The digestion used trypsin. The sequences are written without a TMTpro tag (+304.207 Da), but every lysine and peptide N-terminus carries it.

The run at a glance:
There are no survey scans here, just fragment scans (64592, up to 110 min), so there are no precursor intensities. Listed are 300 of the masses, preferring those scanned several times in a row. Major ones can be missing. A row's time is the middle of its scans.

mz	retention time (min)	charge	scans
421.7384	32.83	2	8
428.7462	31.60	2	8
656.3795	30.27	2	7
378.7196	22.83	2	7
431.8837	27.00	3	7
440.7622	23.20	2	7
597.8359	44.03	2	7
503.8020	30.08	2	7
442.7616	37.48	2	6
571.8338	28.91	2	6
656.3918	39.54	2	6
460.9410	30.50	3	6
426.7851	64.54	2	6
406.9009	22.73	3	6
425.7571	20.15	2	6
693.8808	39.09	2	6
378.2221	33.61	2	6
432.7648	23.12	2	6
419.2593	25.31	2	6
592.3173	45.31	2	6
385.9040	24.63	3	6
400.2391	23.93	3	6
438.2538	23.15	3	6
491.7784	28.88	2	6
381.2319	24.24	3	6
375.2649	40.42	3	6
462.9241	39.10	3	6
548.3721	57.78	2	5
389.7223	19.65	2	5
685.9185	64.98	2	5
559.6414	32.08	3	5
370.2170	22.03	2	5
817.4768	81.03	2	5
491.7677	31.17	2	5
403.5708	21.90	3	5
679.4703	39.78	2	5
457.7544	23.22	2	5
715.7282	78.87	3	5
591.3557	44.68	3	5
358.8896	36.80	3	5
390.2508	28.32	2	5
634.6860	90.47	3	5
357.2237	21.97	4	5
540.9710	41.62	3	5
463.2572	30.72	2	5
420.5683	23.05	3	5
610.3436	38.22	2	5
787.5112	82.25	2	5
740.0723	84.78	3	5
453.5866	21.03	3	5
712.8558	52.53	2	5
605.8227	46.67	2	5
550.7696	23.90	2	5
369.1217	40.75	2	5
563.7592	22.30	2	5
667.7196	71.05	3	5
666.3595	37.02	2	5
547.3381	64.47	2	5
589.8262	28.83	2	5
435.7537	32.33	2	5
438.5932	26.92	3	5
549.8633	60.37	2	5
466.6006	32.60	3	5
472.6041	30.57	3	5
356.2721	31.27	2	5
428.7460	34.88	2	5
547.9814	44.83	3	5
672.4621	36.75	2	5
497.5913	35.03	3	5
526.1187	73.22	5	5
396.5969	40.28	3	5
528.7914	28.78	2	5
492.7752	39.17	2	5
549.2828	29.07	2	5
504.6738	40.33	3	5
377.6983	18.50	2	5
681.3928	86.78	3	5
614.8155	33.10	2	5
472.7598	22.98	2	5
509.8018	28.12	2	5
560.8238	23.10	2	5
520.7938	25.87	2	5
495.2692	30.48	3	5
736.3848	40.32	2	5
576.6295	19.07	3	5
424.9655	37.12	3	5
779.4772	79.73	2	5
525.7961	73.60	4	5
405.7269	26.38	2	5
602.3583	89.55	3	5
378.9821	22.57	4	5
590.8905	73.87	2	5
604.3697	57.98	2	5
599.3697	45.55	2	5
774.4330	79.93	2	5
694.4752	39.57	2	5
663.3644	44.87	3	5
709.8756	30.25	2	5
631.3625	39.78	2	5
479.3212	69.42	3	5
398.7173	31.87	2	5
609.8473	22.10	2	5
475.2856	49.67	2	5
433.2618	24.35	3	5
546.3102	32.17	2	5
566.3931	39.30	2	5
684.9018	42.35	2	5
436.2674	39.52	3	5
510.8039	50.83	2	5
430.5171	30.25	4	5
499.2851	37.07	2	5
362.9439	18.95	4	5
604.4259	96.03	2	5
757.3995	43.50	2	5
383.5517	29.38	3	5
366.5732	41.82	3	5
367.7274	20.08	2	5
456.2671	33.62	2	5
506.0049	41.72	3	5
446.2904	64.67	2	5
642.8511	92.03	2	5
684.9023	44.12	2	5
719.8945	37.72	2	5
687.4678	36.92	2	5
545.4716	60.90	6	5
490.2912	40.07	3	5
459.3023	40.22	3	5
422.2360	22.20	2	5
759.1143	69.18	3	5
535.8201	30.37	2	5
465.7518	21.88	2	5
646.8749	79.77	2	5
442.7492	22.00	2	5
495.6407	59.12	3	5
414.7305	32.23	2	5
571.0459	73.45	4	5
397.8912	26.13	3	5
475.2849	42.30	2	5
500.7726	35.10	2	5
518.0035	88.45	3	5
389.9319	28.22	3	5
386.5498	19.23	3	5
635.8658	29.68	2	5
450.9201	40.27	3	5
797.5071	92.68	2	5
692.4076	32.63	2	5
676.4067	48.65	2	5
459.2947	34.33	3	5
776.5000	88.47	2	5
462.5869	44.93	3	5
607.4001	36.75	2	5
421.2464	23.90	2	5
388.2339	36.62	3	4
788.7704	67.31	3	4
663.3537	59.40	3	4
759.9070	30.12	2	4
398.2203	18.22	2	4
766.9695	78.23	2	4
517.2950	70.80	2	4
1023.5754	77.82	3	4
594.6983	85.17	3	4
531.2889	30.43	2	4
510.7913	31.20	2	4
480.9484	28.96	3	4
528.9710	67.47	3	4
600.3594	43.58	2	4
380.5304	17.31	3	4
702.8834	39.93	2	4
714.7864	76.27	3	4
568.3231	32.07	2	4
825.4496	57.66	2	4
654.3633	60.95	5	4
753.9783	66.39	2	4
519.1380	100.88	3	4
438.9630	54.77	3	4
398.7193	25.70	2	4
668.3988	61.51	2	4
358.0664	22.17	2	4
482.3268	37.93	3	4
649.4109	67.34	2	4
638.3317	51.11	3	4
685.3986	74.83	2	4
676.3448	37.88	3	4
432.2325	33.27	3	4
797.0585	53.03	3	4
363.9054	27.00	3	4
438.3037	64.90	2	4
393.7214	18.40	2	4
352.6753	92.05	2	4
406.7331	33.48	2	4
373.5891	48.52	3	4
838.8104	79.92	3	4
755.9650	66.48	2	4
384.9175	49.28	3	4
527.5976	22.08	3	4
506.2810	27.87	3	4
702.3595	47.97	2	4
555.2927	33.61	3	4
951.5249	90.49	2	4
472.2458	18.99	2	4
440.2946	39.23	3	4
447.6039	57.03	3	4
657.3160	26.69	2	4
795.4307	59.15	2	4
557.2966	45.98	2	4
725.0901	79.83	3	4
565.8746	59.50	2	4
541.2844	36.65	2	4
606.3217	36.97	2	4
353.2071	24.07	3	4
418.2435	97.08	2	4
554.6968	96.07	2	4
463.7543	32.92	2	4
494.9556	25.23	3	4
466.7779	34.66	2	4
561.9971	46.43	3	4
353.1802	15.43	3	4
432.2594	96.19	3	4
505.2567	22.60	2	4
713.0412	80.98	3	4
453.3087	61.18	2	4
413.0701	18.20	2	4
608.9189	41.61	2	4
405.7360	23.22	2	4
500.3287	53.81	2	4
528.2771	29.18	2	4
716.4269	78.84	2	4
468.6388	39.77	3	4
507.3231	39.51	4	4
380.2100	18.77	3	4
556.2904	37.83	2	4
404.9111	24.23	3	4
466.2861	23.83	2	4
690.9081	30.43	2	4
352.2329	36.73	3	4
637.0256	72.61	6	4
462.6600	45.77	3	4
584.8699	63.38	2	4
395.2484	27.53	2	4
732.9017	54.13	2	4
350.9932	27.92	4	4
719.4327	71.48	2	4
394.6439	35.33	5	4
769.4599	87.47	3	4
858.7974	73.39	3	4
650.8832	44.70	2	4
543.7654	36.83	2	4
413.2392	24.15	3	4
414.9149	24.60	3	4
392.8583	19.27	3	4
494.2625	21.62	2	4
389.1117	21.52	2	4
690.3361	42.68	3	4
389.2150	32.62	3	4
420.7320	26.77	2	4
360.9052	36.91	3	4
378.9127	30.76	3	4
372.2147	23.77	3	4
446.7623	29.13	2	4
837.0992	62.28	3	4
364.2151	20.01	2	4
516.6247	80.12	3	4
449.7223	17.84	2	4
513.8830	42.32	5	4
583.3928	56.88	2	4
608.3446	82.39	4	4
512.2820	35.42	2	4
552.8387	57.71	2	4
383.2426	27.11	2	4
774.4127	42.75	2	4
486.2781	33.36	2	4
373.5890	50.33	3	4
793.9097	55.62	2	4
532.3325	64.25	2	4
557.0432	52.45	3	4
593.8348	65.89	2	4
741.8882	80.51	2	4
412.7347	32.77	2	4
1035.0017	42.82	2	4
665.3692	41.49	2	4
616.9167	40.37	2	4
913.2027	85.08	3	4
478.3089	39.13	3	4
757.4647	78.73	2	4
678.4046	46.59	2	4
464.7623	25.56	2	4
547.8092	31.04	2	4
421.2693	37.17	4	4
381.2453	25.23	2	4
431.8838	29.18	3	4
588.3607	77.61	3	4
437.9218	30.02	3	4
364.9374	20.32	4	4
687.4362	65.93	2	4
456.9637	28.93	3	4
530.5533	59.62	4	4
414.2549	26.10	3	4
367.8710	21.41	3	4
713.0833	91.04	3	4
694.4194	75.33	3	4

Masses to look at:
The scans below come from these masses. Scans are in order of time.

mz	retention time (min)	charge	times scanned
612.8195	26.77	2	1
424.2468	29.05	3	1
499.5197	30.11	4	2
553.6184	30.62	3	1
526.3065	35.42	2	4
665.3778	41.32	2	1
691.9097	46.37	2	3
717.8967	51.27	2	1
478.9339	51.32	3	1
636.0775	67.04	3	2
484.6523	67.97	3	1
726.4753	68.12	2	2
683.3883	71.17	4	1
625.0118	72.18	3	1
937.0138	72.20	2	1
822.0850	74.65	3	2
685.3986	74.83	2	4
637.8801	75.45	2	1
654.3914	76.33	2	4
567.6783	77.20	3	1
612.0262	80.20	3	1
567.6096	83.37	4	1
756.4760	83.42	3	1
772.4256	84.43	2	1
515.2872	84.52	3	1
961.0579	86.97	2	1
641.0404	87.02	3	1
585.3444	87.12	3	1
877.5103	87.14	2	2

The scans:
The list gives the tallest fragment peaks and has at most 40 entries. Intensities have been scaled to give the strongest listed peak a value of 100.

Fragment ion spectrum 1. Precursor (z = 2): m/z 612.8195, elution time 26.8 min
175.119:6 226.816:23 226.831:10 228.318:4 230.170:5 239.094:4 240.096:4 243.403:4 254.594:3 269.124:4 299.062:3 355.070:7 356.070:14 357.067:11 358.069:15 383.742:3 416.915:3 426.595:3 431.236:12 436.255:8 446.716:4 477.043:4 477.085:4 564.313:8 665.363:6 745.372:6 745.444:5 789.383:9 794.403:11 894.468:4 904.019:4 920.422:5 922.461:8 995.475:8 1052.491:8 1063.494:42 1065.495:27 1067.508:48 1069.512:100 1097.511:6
Candidates, best first: {"MQTEQQR": "high, 90%"}
Identified fragments:
175.119: y1
431.236: y3
436.255: b1
564.313: b2
665.363: b3
789.383: y6
794.403: b4
894.468: a5
922.461: b5

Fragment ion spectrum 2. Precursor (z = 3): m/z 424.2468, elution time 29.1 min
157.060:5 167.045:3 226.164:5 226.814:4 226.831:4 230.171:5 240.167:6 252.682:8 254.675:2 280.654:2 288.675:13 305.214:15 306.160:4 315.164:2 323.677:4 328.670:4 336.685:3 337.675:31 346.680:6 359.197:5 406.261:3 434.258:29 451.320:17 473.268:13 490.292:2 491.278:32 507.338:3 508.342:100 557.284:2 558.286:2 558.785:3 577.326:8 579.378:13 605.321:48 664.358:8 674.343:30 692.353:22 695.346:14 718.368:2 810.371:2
Candidates, best first: {"EGNSAGK": "very high, 99%"}
Identified fragments:
226.164: y1²⁺
254.675: y2²⁺
305.214: intact tag
406.261: a1
434.258: b1
451.320: y1
473.268: b2-H2O
491.278: b2
508.342: y2
577.326: a3
579.378: y3
605.321: b3
664.358: a4
674.343: b4-H2O
692.353: b4

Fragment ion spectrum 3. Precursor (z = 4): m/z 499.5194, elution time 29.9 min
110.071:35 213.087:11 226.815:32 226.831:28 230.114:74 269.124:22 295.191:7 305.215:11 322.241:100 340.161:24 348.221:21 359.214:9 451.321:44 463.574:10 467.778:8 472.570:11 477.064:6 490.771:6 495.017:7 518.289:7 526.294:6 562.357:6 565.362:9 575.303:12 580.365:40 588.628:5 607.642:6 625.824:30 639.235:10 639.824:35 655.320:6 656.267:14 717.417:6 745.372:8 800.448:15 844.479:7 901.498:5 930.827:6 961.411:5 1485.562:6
Candidates, best first: {"GARPYEGNEHQ[+0.9840]K": "very high, 99%"}
Identified fragments:
110.071: immonium H
295.191: b3²⁺
305.215: intact tag
359.214: y3²⁺
451.321: y1
472.570: b10³⁺
495.017: prec-H2O⁴⁺
575.303: b8²⁺
580.365: y2
639.824: b9²⁺
655.320: y8²⁺
717.417: y3

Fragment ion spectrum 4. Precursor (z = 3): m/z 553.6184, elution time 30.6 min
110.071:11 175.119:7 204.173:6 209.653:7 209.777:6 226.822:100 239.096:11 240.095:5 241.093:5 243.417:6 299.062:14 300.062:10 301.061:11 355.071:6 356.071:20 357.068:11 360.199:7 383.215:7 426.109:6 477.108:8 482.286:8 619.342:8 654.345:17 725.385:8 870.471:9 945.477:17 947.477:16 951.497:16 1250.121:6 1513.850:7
Candidates, best first: {"YADAPAM[+15.9949]HVAHR": "very high, 99%"}
Identified fragments:
110.071: immonium H
175.119: y1
383.215: y3
482.286: y4
619.342: y5
654.345: b3
725.385: b4
870.471: y8-CH4SO

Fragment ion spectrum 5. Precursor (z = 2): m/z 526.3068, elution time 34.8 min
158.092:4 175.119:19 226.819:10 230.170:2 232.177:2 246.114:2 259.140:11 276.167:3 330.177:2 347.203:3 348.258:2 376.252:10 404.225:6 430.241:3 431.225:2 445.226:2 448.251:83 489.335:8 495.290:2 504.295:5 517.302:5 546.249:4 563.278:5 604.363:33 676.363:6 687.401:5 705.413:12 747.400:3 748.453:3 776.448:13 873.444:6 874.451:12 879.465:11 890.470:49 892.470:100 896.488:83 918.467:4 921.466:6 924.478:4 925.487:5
Candidates, best first: {"AIDTATR": "very high, 99%"}
Identified fragments:
158.092: y1-NH3
175.119: y1
259.140: y2-NH3
276.167: y2
330.177: y3-NH3
347.203: y3
348.258: a1
376.252: b1
430.241: y4-H2O
431.225: y4-NH3
448.251: y4
489.335: b2
517.302: prec-H2O²⁺
546.249: y5-NH3
563.278: y5
604.363: b3
676.363: y6
687.401: b4-H2O
705.413: b4
748.453: a5
776.448: b5

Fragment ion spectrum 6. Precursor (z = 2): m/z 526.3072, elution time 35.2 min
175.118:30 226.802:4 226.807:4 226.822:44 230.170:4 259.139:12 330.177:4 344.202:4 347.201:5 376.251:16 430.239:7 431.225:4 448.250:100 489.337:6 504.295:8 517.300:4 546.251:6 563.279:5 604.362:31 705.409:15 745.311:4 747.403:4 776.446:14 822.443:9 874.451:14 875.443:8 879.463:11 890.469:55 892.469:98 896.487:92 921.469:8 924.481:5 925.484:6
Same precursor as scan 5 and at about the same time. Recurring here: that scan's b2, b3, b4, b5, y1, y3, y4 and y5.
Candidates, best first: {"AIDTATR": "very high, 99%"}
Identified fragments:
175.118: y1
259.139: y2-NH3
330.177: y3-NH3
347.201: y3
376.251: b1
430.239: y4-H2O
431.225: y4-NH3
448.250: y4
489.337: b2
517.300: prec-H2O²⁺
546.251: y5-NH3
563.279: y5
604.362: b3
705.409: b4
776.446: b5

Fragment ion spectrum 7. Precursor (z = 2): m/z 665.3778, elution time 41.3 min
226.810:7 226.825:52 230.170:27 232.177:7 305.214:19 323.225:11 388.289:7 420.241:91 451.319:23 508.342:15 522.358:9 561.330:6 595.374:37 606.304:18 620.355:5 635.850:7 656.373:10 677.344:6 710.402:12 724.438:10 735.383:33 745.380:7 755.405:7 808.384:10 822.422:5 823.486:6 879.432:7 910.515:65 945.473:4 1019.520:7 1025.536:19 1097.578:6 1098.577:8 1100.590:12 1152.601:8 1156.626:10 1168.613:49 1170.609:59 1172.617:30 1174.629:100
Candidates, best first: {"N[+0.9840]SLDSGK": "very high, 99%"}
Identified fragments:
305.214: intact tag
420.241: b1
451.319: y1
508.342: y2
595.374: y3
620.355: b3
656.373: prec-H2O²⁺
710.402: y4
735.383: b4
822.422: b5
823.486: y5
879.432: b6
910.515: y6

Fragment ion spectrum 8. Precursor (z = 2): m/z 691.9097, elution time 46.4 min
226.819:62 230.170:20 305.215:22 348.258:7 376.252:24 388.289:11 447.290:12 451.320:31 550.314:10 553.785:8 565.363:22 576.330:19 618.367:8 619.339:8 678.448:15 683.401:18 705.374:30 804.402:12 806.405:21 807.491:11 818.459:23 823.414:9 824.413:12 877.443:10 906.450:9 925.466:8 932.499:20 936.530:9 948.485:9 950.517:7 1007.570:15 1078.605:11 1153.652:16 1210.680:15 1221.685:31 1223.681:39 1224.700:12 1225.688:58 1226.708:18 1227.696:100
Candidates, best first: {"AAEELNK": "very high, 99%"}
Identified fragments:
305.215: intact tag
348.258: a1
376.252: b1
447.290: b2
451.320: y1
565.363: y2
576.330: b3
678.448: y3
683.401: prec-NH3²⁺
705.374: b4
807.491: y4
818.459: b5
932.499: b6
936.530: y5
1007.570: y6

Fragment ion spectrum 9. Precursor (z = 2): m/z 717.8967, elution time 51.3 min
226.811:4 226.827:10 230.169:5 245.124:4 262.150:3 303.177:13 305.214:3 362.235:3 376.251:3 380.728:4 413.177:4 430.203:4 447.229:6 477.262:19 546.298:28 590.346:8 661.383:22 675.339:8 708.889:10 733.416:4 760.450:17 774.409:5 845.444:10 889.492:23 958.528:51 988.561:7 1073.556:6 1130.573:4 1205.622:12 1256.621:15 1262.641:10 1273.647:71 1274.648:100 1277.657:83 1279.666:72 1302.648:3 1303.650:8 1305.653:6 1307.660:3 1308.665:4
Candidates, best first: {"GDLAVEVGQSR": "very high, 99%"}
Identified fragments:
245.124: y2-NH3
262.150: y2
305.214: intact tag
362.235: b1
430.203: y4-NH3
447.229: y4
477.262: b2
546.298: y5
590.346: b3
661.383: b4
675.339: y6
708.889: prec-H2O²⁺
760.450: b5
774.409: y7
845.444: y8
889.492: b6
958.528: y9
988.561: b7
1073.556: y10

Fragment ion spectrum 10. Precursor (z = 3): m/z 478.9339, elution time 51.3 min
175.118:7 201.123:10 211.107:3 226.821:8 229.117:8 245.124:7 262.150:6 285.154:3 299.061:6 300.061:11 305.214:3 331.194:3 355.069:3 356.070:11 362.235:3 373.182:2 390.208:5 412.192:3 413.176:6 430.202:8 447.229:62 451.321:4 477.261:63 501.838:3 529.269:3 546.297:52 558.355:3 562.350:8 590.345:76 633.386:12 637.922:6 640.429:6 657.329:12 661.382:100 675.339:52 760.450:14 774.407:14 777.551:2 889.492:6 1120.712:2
Same neutral mass as scan 9, in a different charge state and at about the same time. Shared peaks include scan 9's b4, b5, b6, y2, y4, y5, y6 and y7.
Candidates, best first: {"GDLAVEVGQSR": "very high, 99%"}
Identified fragments:
175.118: y1
201.123: int DL-CO
229.117: int DL
245.124: y2-NH3
262.150: y2
285.154: int VGQ
305.214: intact tag
362.235: b1
373.182: y3-NH3
390.208: y3
430.202: y4-NH3
447.229: y4
477.261: b2
529.269: y5-NH3
546.297: y5
562.350: a3
590.345: b3
633.386: a4
657.329: y6-H2O
661.382: b4
675.339: y6
760.450: b5
774.407: y7
889.492: b6

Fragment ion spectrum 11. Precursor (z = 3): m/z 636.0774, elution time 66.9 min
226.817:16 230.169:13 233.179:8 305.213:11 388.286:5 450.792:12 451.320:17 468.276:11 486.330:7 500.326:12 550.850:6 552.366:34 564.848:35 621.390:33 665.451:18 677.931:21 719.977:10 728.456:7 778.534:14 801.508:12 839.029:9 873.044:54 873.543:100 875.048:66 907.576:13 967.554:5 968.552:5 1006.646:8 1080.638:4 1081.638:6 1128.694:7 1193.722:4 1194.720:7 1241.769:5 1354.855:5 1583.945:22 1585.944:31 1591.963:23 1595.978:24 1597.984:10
Candidates, best first: {"YKVELITK": "very high, 99%"}
Identified fragments:
305.213: intact tag
450.792: b2²⁺
451.320: y1
468.276: b1
500.326: b3²⁺
552.366: y2
564.848: b4²⁺
621.390: b5²⁺
665.451: y3
677.931: b6²⁺
719.977: y7²⁺
728.456: b7²⁺
778.534: y4
907.576: y5
1006.646: y6
1128.694: b4
1241.769: b5
1354.855: b6

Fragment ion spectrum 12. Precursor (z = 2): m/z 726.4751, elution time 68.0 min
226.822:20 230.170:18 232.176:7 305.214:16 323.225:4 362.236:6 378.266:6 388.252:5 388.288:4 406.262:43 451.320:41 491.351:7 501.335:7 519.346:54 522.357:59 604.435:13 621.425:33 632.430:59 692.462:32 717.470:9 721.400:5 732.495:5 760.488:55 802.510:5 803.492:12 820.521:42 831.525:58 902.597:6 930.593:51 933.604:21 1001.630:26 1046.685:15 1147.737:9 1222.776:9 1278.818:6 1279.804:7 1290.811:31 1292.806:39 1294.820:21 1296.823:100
Candidates, best first: {"TLIQAVAK": "very high, 99%"}
Identified fragments:
305.214: intact tag
378.266: a1
406.262: b1
451.320: y1
491.351: a2
501.335: b2-H2O
519.346: b2
522.357: y2
604.435: a3
621.425: y3
632.430: b3
692.462: y4
717.470: prec-H2O²⁺
732.495: a4
760.488: b4
803.492: y5-NH3
820.521: y5
831.525: b5
902.597: a6
930.593: b6
933.604: y6
1001.630: b7
1046.685: y7

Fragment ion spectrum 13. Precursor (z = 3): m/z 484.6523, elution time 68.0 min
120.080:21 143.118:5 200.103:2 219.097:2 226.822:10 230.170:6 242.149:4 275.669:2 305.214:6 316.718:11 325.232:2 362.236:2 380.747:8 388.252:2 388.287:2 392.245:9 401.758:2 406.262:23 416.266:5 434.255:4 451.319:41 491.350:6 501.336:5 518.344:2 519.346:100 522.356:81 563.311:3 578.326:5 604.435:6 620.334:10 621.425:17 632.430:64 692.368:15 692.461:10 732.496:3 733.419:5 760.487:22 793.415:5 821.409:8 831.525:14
The same neutral mass as scan 12, at another charge and at about the same time. Shared peaks include scan 12's b2, b3, b4, b5, y1, y2, y3 and y4.
Candidates, best first: {"TLIQAVAK": "very high, 99%"}
Identified fragments:
200.103: int QA
242.149: int IQ
305.214: intact tag
406.262: b1
451.319: y1
491.350: a2
501.336: b2-H2O
519.346: b2
522.356: y2
604.435: a3
621.425: y3
632.430: b3
692.461: y4
732.496: a4
760.487: b4
831.525: b5

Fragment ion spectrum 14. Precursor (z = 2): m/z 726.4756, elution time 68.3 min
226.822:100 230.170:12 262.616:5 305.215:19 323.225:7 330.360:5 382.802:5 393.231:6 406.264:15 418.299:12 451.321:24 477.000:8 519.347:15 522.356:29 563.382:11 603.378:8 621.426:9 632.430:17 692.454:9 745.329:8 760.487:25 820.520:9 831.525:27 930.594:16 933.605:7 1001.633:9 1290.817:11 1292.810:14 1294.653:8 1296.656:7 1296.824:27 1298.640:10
The same precursor as scan 12 and at about the same time. Recurring here: scan 12's b5, b6, b7, y1, y2, y3, y5 and y6.
Candidates, best first: {"TLIQAVAK": "very high, 99%"}
Identified fragments:
305.215: intact tag
406.264: b1
451.321: y1
519.347: b2
522.356: y2
621.426: y3
632.430: b3
760.487: b4
820.520: y5
831.525: b5
930.594: b6
933.605: y6
1001.633: b7

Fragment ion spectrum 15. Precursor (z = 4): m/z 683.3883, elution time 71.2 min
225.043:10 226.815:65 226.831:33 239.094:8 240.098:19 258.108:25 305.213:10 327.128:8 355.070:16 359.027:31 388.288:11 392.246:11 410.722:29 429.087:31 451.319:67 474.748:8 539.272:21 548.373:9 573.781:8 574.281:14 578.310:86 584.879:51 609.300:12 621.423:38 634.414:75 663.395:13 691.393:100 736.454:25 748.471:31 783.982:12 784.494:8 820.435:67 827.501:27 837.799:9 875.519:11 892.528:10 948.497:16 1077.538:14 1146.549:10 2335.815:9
Candidates, best first: {"SGEIEQESAEVVKDGLK": "very high, 99%"}
Identified fragments:
240.098: int EQ-H2O
258.108: int EQ
305.213: intact tag
392.246: b1
451.319: y1
578.310: b3
584.879: y5²⁺
621.423: y3
634.414: y6²⁺
663.395: a4
691.393: b4
736.454: y4
748.471: y8²⁺
783.982: y9²⁺
820.435: b5
827.501: y10²⁺
948.497: b6
1077.538: b7
1146.549: b8-H2O

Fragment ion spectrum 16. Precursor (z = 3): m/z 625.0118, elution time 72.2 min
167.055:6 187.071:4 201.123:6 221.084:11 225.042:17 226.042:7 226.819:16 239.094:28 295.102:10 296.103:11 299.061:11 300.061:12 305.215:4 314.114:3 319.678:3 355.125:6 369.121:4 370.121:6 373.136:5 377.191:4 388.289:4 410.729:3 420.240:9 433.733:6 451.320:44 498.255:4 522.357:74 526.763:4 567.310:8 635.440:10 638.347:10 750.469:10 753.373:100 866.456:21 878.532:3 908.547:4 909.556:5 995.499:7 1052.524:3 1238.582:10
Candidates, best first: {"DFADIEGADIAK": "very high, 99%"}
Identified fragments:
187.071: int AD
305.215: intact tag
373.136: int EGAD
420.240: b1
451.320: y1
522.357: y2
567.310: b2
635.440: y3
638.347: b3
750.469: y4
753.373: b4
866.456: b5
878.532: y6
995.499: b6
1052.524: b7
1238.582: b9

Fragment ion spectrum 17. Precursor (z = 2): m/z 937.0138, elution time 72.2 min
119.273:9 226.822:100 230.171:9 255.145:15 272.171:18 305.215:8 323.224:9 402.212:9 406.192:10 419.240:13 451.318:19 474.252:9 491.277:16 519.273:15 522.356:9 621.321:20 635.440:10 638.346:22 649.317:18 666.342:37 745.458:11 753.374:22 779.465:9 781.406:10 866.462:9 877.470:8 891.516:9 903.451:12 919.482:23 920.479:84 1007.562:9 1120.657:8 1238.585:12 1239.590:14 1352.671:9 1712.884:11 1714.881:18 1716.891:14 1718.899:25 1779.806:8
The same neutral mass as scan 16, in a different charge state and at about the same time. The peaks in common include that scan's b3, b4, b5, b9, y1, y2 and y3.
Candidates, best first: {"DFADIEGADIAK": "high, 95%"}
Identified fragments:
305.215: intact tag
451.318: y1
522.356: y2
635.440: y3
638.346: b3
753.374: b4
866.462: b5
1007.562: y7
1120.657: y8
1238.585: b9
1239.590: b9 M+1

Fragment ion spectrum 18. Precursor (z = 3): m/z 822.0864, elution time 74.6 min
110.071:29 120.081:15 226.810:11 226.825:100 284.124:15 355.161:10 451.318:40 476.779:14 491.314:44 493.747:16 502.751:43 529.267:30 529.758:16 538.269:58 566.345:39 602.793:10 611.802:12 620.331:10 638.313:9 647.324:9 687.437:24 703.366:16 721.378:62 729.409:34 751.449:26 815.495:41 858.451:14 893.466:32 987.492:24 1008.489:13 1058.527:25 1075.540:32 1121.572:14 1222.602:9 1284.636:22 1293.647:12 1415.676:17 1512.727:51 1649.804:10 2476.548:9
Candidates, best first: {"NSNTPEGAFAIAEEYDK": "very high, 99%"}
Identified fragments:
120.081: immonium F
284.124: int PEG
355.161: int PEGA
451.318: y1
566.345: y2
620.331: b3
703.366: b4-H2O
721.378: b4
729.409: y3
858.451: y4
987.492: y5
1058.527: y6
1075.540: b8
1222.602: b9
1293.647: b10

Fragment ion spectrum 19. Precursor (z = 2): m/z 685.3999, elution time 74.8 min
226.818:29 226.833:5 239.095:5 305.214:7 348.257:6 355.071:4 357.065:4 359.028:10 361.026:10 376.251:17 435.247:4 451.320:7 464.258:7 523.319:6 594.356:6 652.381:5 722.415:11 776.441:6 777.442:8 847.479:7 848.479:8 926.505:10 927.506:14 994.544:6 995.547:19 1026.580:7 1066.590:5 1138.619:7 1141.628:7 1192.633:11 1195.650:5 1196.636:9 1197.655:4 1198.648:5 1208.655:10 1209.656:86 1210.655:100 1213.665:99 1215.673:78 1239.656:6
Candidates, best first: {"AFAGAFGVVAR": "high, 90%"}
Identified fragments:
305.214: intact tag
348.257: a1
376.251: b1
523.319: b2
594.356: b3
722.415: b5
776.441: y8
847.479: y9
848.479: y9 M+1
926.505: b7
994.544: y10

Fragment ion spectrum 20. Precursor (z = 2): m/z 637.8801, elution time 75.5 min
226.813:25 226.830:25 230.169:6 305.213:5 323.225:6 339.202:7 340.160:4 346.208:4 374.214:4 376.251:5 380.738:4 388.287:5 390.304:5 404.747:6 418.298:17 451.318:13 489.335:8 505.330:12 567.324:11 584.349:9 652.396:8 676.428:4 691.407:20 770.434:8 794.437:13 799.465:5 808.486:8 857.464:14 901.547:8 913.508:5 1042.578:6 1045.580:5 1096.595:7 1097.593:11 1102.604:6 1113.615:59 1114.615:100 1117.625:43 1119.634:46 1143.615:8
Candidates, best first: {"LSWPLQAR": "very high, 98%"}
Identified fragments:
305.213: intact tag
374.214: y3
390.304: a1
418.298: b1
505.330: b2
567.324: y5-NH3
584.349: y5
691.407: b3
770.434: y6
857.464: y7
901.547: b5
Another precursor seems to contribute: ALYFNVPQAGPK, 3+, precursor 638.38. Ions: y1 451.318, b2 489.335, b3 652.396, y4 676.428, b4 799.465, b5 913.508

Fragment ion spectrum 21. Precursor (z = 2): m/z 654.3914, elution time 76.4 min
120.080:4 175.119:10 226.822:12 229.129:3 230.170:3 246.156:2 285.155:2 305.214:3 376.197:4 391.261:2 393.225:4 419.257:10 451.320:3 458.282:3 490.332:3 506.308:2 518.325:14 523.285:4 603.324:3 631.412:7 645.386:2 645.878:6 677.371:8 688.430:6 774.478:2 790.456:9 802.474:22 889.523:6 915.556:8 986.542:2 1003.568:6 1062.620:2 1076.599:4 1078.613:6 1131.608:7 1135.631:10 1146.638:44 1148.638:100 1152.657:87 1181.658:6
Candidates, best first: {"NVIGNIFAR": "very high, 99%"}
Identified fragments:
120.080: immonium F
175.119: y1
229.129: y2-NH3
246.156: y2
285.155: int IGN
305.214: intact tag
376.197: y3-NH3
391.261: a1
393.225: y3
419.257: b1
490.332: a2
506.308: y4
518.325: b2
603.324: y5-NH3
631.412: b3
645.386: prec-H2O²⁺
645.878: prec-NH3²⁺
677.371: y6
688.430: b4
774.478: a5
790.456: y7
802.474: b5
889.523: y8
915.556: b6
1062.620: b7

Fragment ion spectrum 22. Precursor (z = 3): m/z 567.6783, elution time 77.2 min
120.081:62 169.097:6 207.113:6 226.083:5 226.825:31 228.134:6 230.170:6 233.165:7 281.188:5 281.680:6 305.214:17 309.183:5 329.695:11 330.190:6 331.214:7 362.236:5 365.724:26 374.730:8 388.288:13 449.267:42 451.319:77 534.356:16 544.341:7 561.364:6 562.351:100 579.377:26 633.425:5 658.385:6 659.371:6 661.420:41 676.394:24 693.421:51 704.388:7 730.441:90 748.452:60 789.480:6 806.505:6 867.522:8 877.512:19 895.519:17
Candidates, best first: {"GSIVSFINQK": "very high, 99%"}
Identified fragments:
120.081: immonium F
228.134: int IN
281.680: y2-NH3²⁺
305.214: intact tag
362.236: b1
449.267: b2
451.319: y1
534.356: a3
544.341: b3-H2O
561.364: y2-H2O
562.351: b3
579.377: y2
633.425: a4
661.420: b4
676.394: y3-NH3
693.421: y3
730.441: b5-H2O
748.452: b5
789.480: y4-NH3
806.505: y4
867.522: a6
877.512: b6-H2O
895.519: b6

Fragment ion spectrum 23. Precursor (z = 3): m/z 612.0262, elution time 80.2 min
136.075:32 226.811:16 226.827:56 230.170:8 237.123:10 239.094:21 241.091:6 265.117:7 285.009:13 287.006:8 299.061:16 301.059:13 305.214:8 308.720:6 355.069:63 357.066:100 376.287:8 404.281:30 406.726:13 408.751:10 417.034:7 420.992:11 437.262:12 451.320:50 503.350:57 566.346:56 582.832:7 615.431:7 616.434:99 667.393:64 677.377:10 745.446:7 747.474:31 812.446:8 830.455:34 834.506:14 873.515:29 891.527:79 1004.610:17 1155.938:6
Candidates, best first: {"VVLMSGIYTDK": "very high, 99%"}
Identified fragments:
136.075: immonium Y
237.123: int YT-CO
265.117: int YT
305.214: intact tag
376.287: a1
404.281: b1
406.726: y4-H2O²⁺
451.320: y1
503.350: b2
566.346: y2
616.434: b3
667.393: y3
747.474: b4
812.446: y4-H2O
830.455: y4
834.506: b5
873.515: b6-H2O
891.527: b6
1004.610: b7

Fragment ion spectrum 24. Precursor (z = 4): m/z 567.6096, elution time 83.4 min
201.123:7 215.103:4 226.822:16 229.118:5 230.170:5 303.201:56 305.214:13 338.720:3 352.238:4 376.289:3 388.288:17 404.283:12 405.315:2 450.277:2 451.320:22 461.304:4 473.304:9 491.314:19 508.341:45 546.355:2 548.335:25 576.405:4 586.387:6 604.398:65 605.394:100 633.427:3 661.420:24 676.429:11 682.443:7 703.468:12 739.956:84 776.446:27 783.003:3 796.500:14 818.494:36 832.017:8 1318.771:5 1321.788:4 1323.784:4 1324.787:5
Candidates, best first: {"VSLVDLKDLAPGK": "very high, 99%"}
Identified fragments:
201.123: int SL
215.103: int VD
229.118: int DL
303.201: y3²⁺
305.214: intact tag
338.720: y4²⁺
376.289: a1
404.283: b1
451.320: y1
473.304: b2-H2O
491.314: b2
508.341: y2
548.335: int KD
576.405: a3
586.387: b3-H2O
604.398: b3
605.394: y3
661.420: int DLK
676.429: y4
682.443: b7²⁺
703.468: b4
739.956: b8²⁺
776.446: int DLKD
796.500: b9²⁺
818.494: b5
832.017: b10²⁺

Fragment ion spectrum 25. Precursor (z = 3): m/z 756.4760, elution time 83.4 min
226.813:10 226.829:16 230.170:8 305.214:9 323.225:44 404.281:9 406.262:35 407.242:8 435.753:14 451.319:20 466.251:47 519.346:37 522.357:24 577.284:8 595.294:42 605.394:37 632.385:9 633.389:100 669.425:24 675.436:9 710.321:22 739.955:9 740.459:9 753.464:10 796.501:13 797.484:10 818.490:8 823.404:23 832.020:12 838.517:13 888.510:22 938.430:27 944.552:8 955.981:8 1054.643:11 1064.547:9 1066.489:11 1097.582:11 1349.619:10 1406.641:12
Same neutral mass as scan 24, in a different charge state and at about the same time. Shared peaks include that scan's b1, b5, b8²⁺, b9²⁺, b10²⁺, y1 and y3.
Candidates, best first: {"VSLVDLKDLAPGK": "high, 90%"}
Identified fragments:
305.214: intact tag
404.281: b1
451.319: y1
605.394: y3
739.955: b8²⁺
740.459: b8²⁺ M+1
796.501: b9²⁺
818.490: b5
832.020: b10²⁺

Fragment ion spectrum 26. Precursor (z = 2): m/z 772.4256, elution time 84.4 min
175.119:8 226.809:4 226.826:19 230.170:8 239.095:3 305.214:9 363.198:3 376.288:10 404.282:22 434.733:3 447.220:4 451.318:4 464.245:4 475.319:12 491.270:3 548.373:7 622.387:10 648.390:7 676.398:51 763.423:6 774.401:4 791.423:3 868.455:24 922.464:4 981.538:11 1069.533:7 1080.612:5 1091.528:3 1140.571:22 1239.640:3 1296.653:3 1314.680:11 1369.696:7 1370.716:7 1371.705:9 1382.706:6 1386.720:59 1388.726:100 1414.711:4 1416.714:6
Candidates, best first: {"VAFMDLVTSTR": "very high, 99%"}
Identified fragments:
175.119: y1
305.214: intact tag
363.198: y3
376.288: a1
404.282: b1
447.220: y4-NH3
464.245: y4
475.319: b2
622.387: b3
676.398: y6
763.423: prec-H2O²⁺
774.401: y7-NH3
791.423: y7
868.455: b5
922.464: y8
981.538: b6
1069.533: y9
1080.612: b7
1140.571: y10

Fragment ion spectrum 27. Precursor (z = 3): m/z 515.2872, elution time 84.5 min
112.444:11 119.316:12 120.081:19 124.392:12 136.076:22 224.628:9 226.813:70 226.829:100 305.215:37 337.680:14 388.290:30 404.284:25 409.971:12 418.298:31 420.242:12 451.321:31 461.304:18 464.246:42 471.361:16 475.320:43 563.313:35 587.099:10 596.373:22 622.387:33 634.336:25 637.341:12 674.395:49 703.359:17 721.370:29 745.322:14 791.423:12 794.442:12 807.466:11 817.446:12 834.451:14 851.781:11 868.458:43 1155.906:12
Same neutral mass as scan 26, at another charge and at about the same time. Recurring here: scan 26's b1, b2, b3, b5, y4 and y7.
Candidates, best first: {"VAFMDLVTSTR": "very high, 99%"}
Identified fragments:
120.081: immonium F
305.215: intact tag
404.284: b1
464.246: y4
475.320: b2
563.313: y5
622.387: b3
791.423: y7
868.458: b5

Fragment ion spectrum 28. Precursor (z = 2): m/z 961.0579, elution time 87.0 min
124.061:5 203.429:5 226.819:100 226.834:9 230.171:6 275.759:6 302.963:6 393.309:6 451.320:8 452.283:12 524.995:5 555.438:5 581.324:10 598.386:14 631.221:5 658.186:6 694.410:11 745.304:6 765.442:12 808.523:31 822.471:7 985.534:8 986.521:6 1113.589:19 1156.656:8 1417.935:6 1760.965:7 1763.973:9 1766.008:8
Candidates, best first: {"FELAGYQPLFK": "very high, 99%"}
Identified fragments:
451.320: y1
452.283: b1
581.324: b2
598.386: y2
694.410: b3
765.442: b4
808.523: y4
822.471: b5
985.534: b6
1113.589: b7
1156.656: y7

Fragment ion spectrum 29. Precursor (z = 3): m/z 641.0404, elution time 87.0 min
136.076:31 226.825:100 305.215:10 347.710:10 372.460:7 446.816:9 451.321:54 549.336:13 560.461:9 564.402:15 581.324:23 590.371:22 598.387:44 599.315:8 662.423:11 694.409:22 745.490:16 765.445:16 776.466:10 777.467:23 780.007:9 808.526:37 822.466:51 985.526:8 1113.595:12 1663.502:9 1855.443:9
Same neutral mass as scan 28, at another charge and at about the same time. Shared peaks include that scan's b3, b4, b5, b6, b7, y1, y2 and y4.
Candidates, best first: {"FELAGYQPLFK": "very high, 99%"}
Identified fragments:
136.076: immonium Y
305.215: intact tag
451.321: y1
581.324: b2
598.387: y2
694.409: b3
765.445: b4
808.526: y4
822.466: b5
985.526: b6
1113.595: b7

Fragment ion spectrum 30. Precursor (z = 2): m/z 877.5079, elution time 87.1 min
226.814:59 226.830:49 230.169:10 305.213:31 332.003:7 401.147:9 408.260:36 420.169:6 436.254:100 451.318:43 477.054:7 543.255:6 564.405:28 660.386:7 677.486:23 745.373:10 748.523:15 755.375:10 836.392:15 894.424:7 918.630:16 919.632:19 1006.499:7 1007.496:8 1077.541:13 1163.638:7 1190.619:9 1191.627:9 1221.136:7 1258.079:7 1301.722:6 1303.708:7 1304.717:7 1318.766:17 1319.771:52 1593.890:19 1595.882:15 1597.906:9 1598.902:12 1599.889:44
Candidates, best first: {"MPGMDGLALLK": "high, 90%"}
Identified fragments:
305.213: intact tag
401.147: int PGMD
408.260: a1
436.254: b1
451.318: y1
564.405: y2
677.486: y3
748.523: y4
836.392: b5
918.630: y6
919.632: y6 M+1
1006.499: b7
1007.496: b7 M+1
1077.541: b8
1190.619: b9
1191.627: b9 M+1
1303.708: b10
1304.717: b10 M+1
1318.766: y10

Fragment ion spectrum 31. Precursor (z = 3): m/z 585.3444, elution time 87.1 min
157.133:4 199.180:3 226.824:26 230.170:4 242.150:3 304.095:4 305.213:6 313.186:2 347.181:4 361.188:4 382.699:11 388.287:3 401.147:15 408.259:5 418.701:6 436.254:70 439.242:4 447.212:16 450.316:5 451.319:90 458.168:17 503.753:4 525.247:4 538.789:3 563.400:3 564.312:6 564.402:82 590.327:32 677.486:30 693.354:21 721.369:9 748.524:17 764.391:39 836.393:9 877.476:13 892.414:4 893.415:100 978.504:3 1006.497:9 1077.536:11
The same neutral mass as scan 30, in a different charge state and at about the same time. Shared peaks include that scan's b1, b5, b7, b8, y1, y2, y3 and y4.
Candidates, best first: {"MPGMDGLALLK": "very high, 99%"}
Identified fragments:
242.150: int GLA
304.095: int GMD
305.213: intact tag
401.147: int PGMD
408.259: a1
436.254: b1
451.319: y1
458.168: int PGMDG
564.402: y2
590.327: b3
677.486: y3
721.369: b4
748.524: y4
836.393: b5
893.415: b6
978.504: a7
1006.497: b7
1077.536: b8

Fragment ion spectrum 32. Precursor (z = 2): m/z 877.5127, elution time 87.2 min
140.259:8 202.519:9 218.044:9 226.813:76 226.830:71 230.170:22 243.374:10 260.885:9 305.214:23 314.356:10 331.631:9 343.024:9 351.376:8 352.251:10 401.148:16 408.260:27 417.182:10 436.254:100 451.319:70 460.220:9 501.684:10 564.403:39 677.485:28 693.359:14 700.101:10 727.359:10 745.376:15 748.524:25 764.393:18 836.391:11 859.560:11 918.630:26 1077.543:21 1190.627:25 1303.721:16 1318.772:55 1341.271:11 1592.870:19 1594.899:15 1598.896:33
Same neutral mass as scan 31, at another charge and at about the same time. Recurring here: scan 31's b1, b5, b8, y1, y2, y3 and y4.
Candidates, best first: {"MPGMDGLALLK": "very high, 99%"}
Identified fragments:
305.214: intact tag
401.148: int PGMD
408.260: a1
417.182: int MDGL
436.254: b1
451.319: y1
564.403: y2
677.485: y3
748.524: y4
836.391: b5
918.630: y6
1077.543: b8
1190.627: b9
1303.721: b10
1318.772: y10

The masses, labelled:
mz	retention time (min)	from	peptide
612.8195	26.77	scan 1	MQTEQQR
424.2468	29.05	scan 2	EGNSAGK
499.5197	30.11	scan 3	GARPYEGNEHQ[+0.9840]K
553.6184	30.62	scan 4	YADAPAM[+15.9949]HVAHR
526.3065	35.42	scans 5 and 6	AIDTATR
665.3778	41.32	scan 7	N[+0.9840]SLDSGK
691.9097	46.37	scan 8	AAEELNK
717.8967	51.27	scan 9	GDLAVEVGQSR
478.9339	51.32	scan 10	GDLAVEVGQSR
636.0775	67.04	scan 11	YKVELITK
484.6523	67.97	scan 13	TLIQAVAK
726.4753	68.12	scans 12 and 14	TLIQAVAK
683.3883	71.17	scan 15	SGEIEQESAEVVKDGLK
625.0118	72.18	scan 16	DFADIEGADIAK
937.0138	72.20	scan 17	DFADIEGADIAK
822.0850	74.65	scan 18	NSNTPEGAFAIAEEYDK
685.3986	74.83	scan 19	AFAGAFGVVAR
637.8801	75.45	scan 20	LSWPLQAR
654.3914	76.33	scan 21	NVIGNIFAR
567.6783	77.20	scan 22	GSIVSFINQK
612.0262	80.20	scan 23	VVLMSGIYTDK
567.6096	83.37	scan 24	VSLVDLKDLAPGK
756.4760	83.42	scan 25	VSLVDLKDLAPGK
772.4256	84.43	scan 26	VAFMDLVTSTR
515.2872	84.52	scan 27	VAFMDLVTSTR
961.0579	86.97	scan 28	FELAGYQPLFK
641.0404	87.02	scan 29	FELAGYQPLFK
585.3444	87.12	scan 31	MPGMDGLALLK
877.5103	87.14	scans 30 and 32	MPGMDGLALLK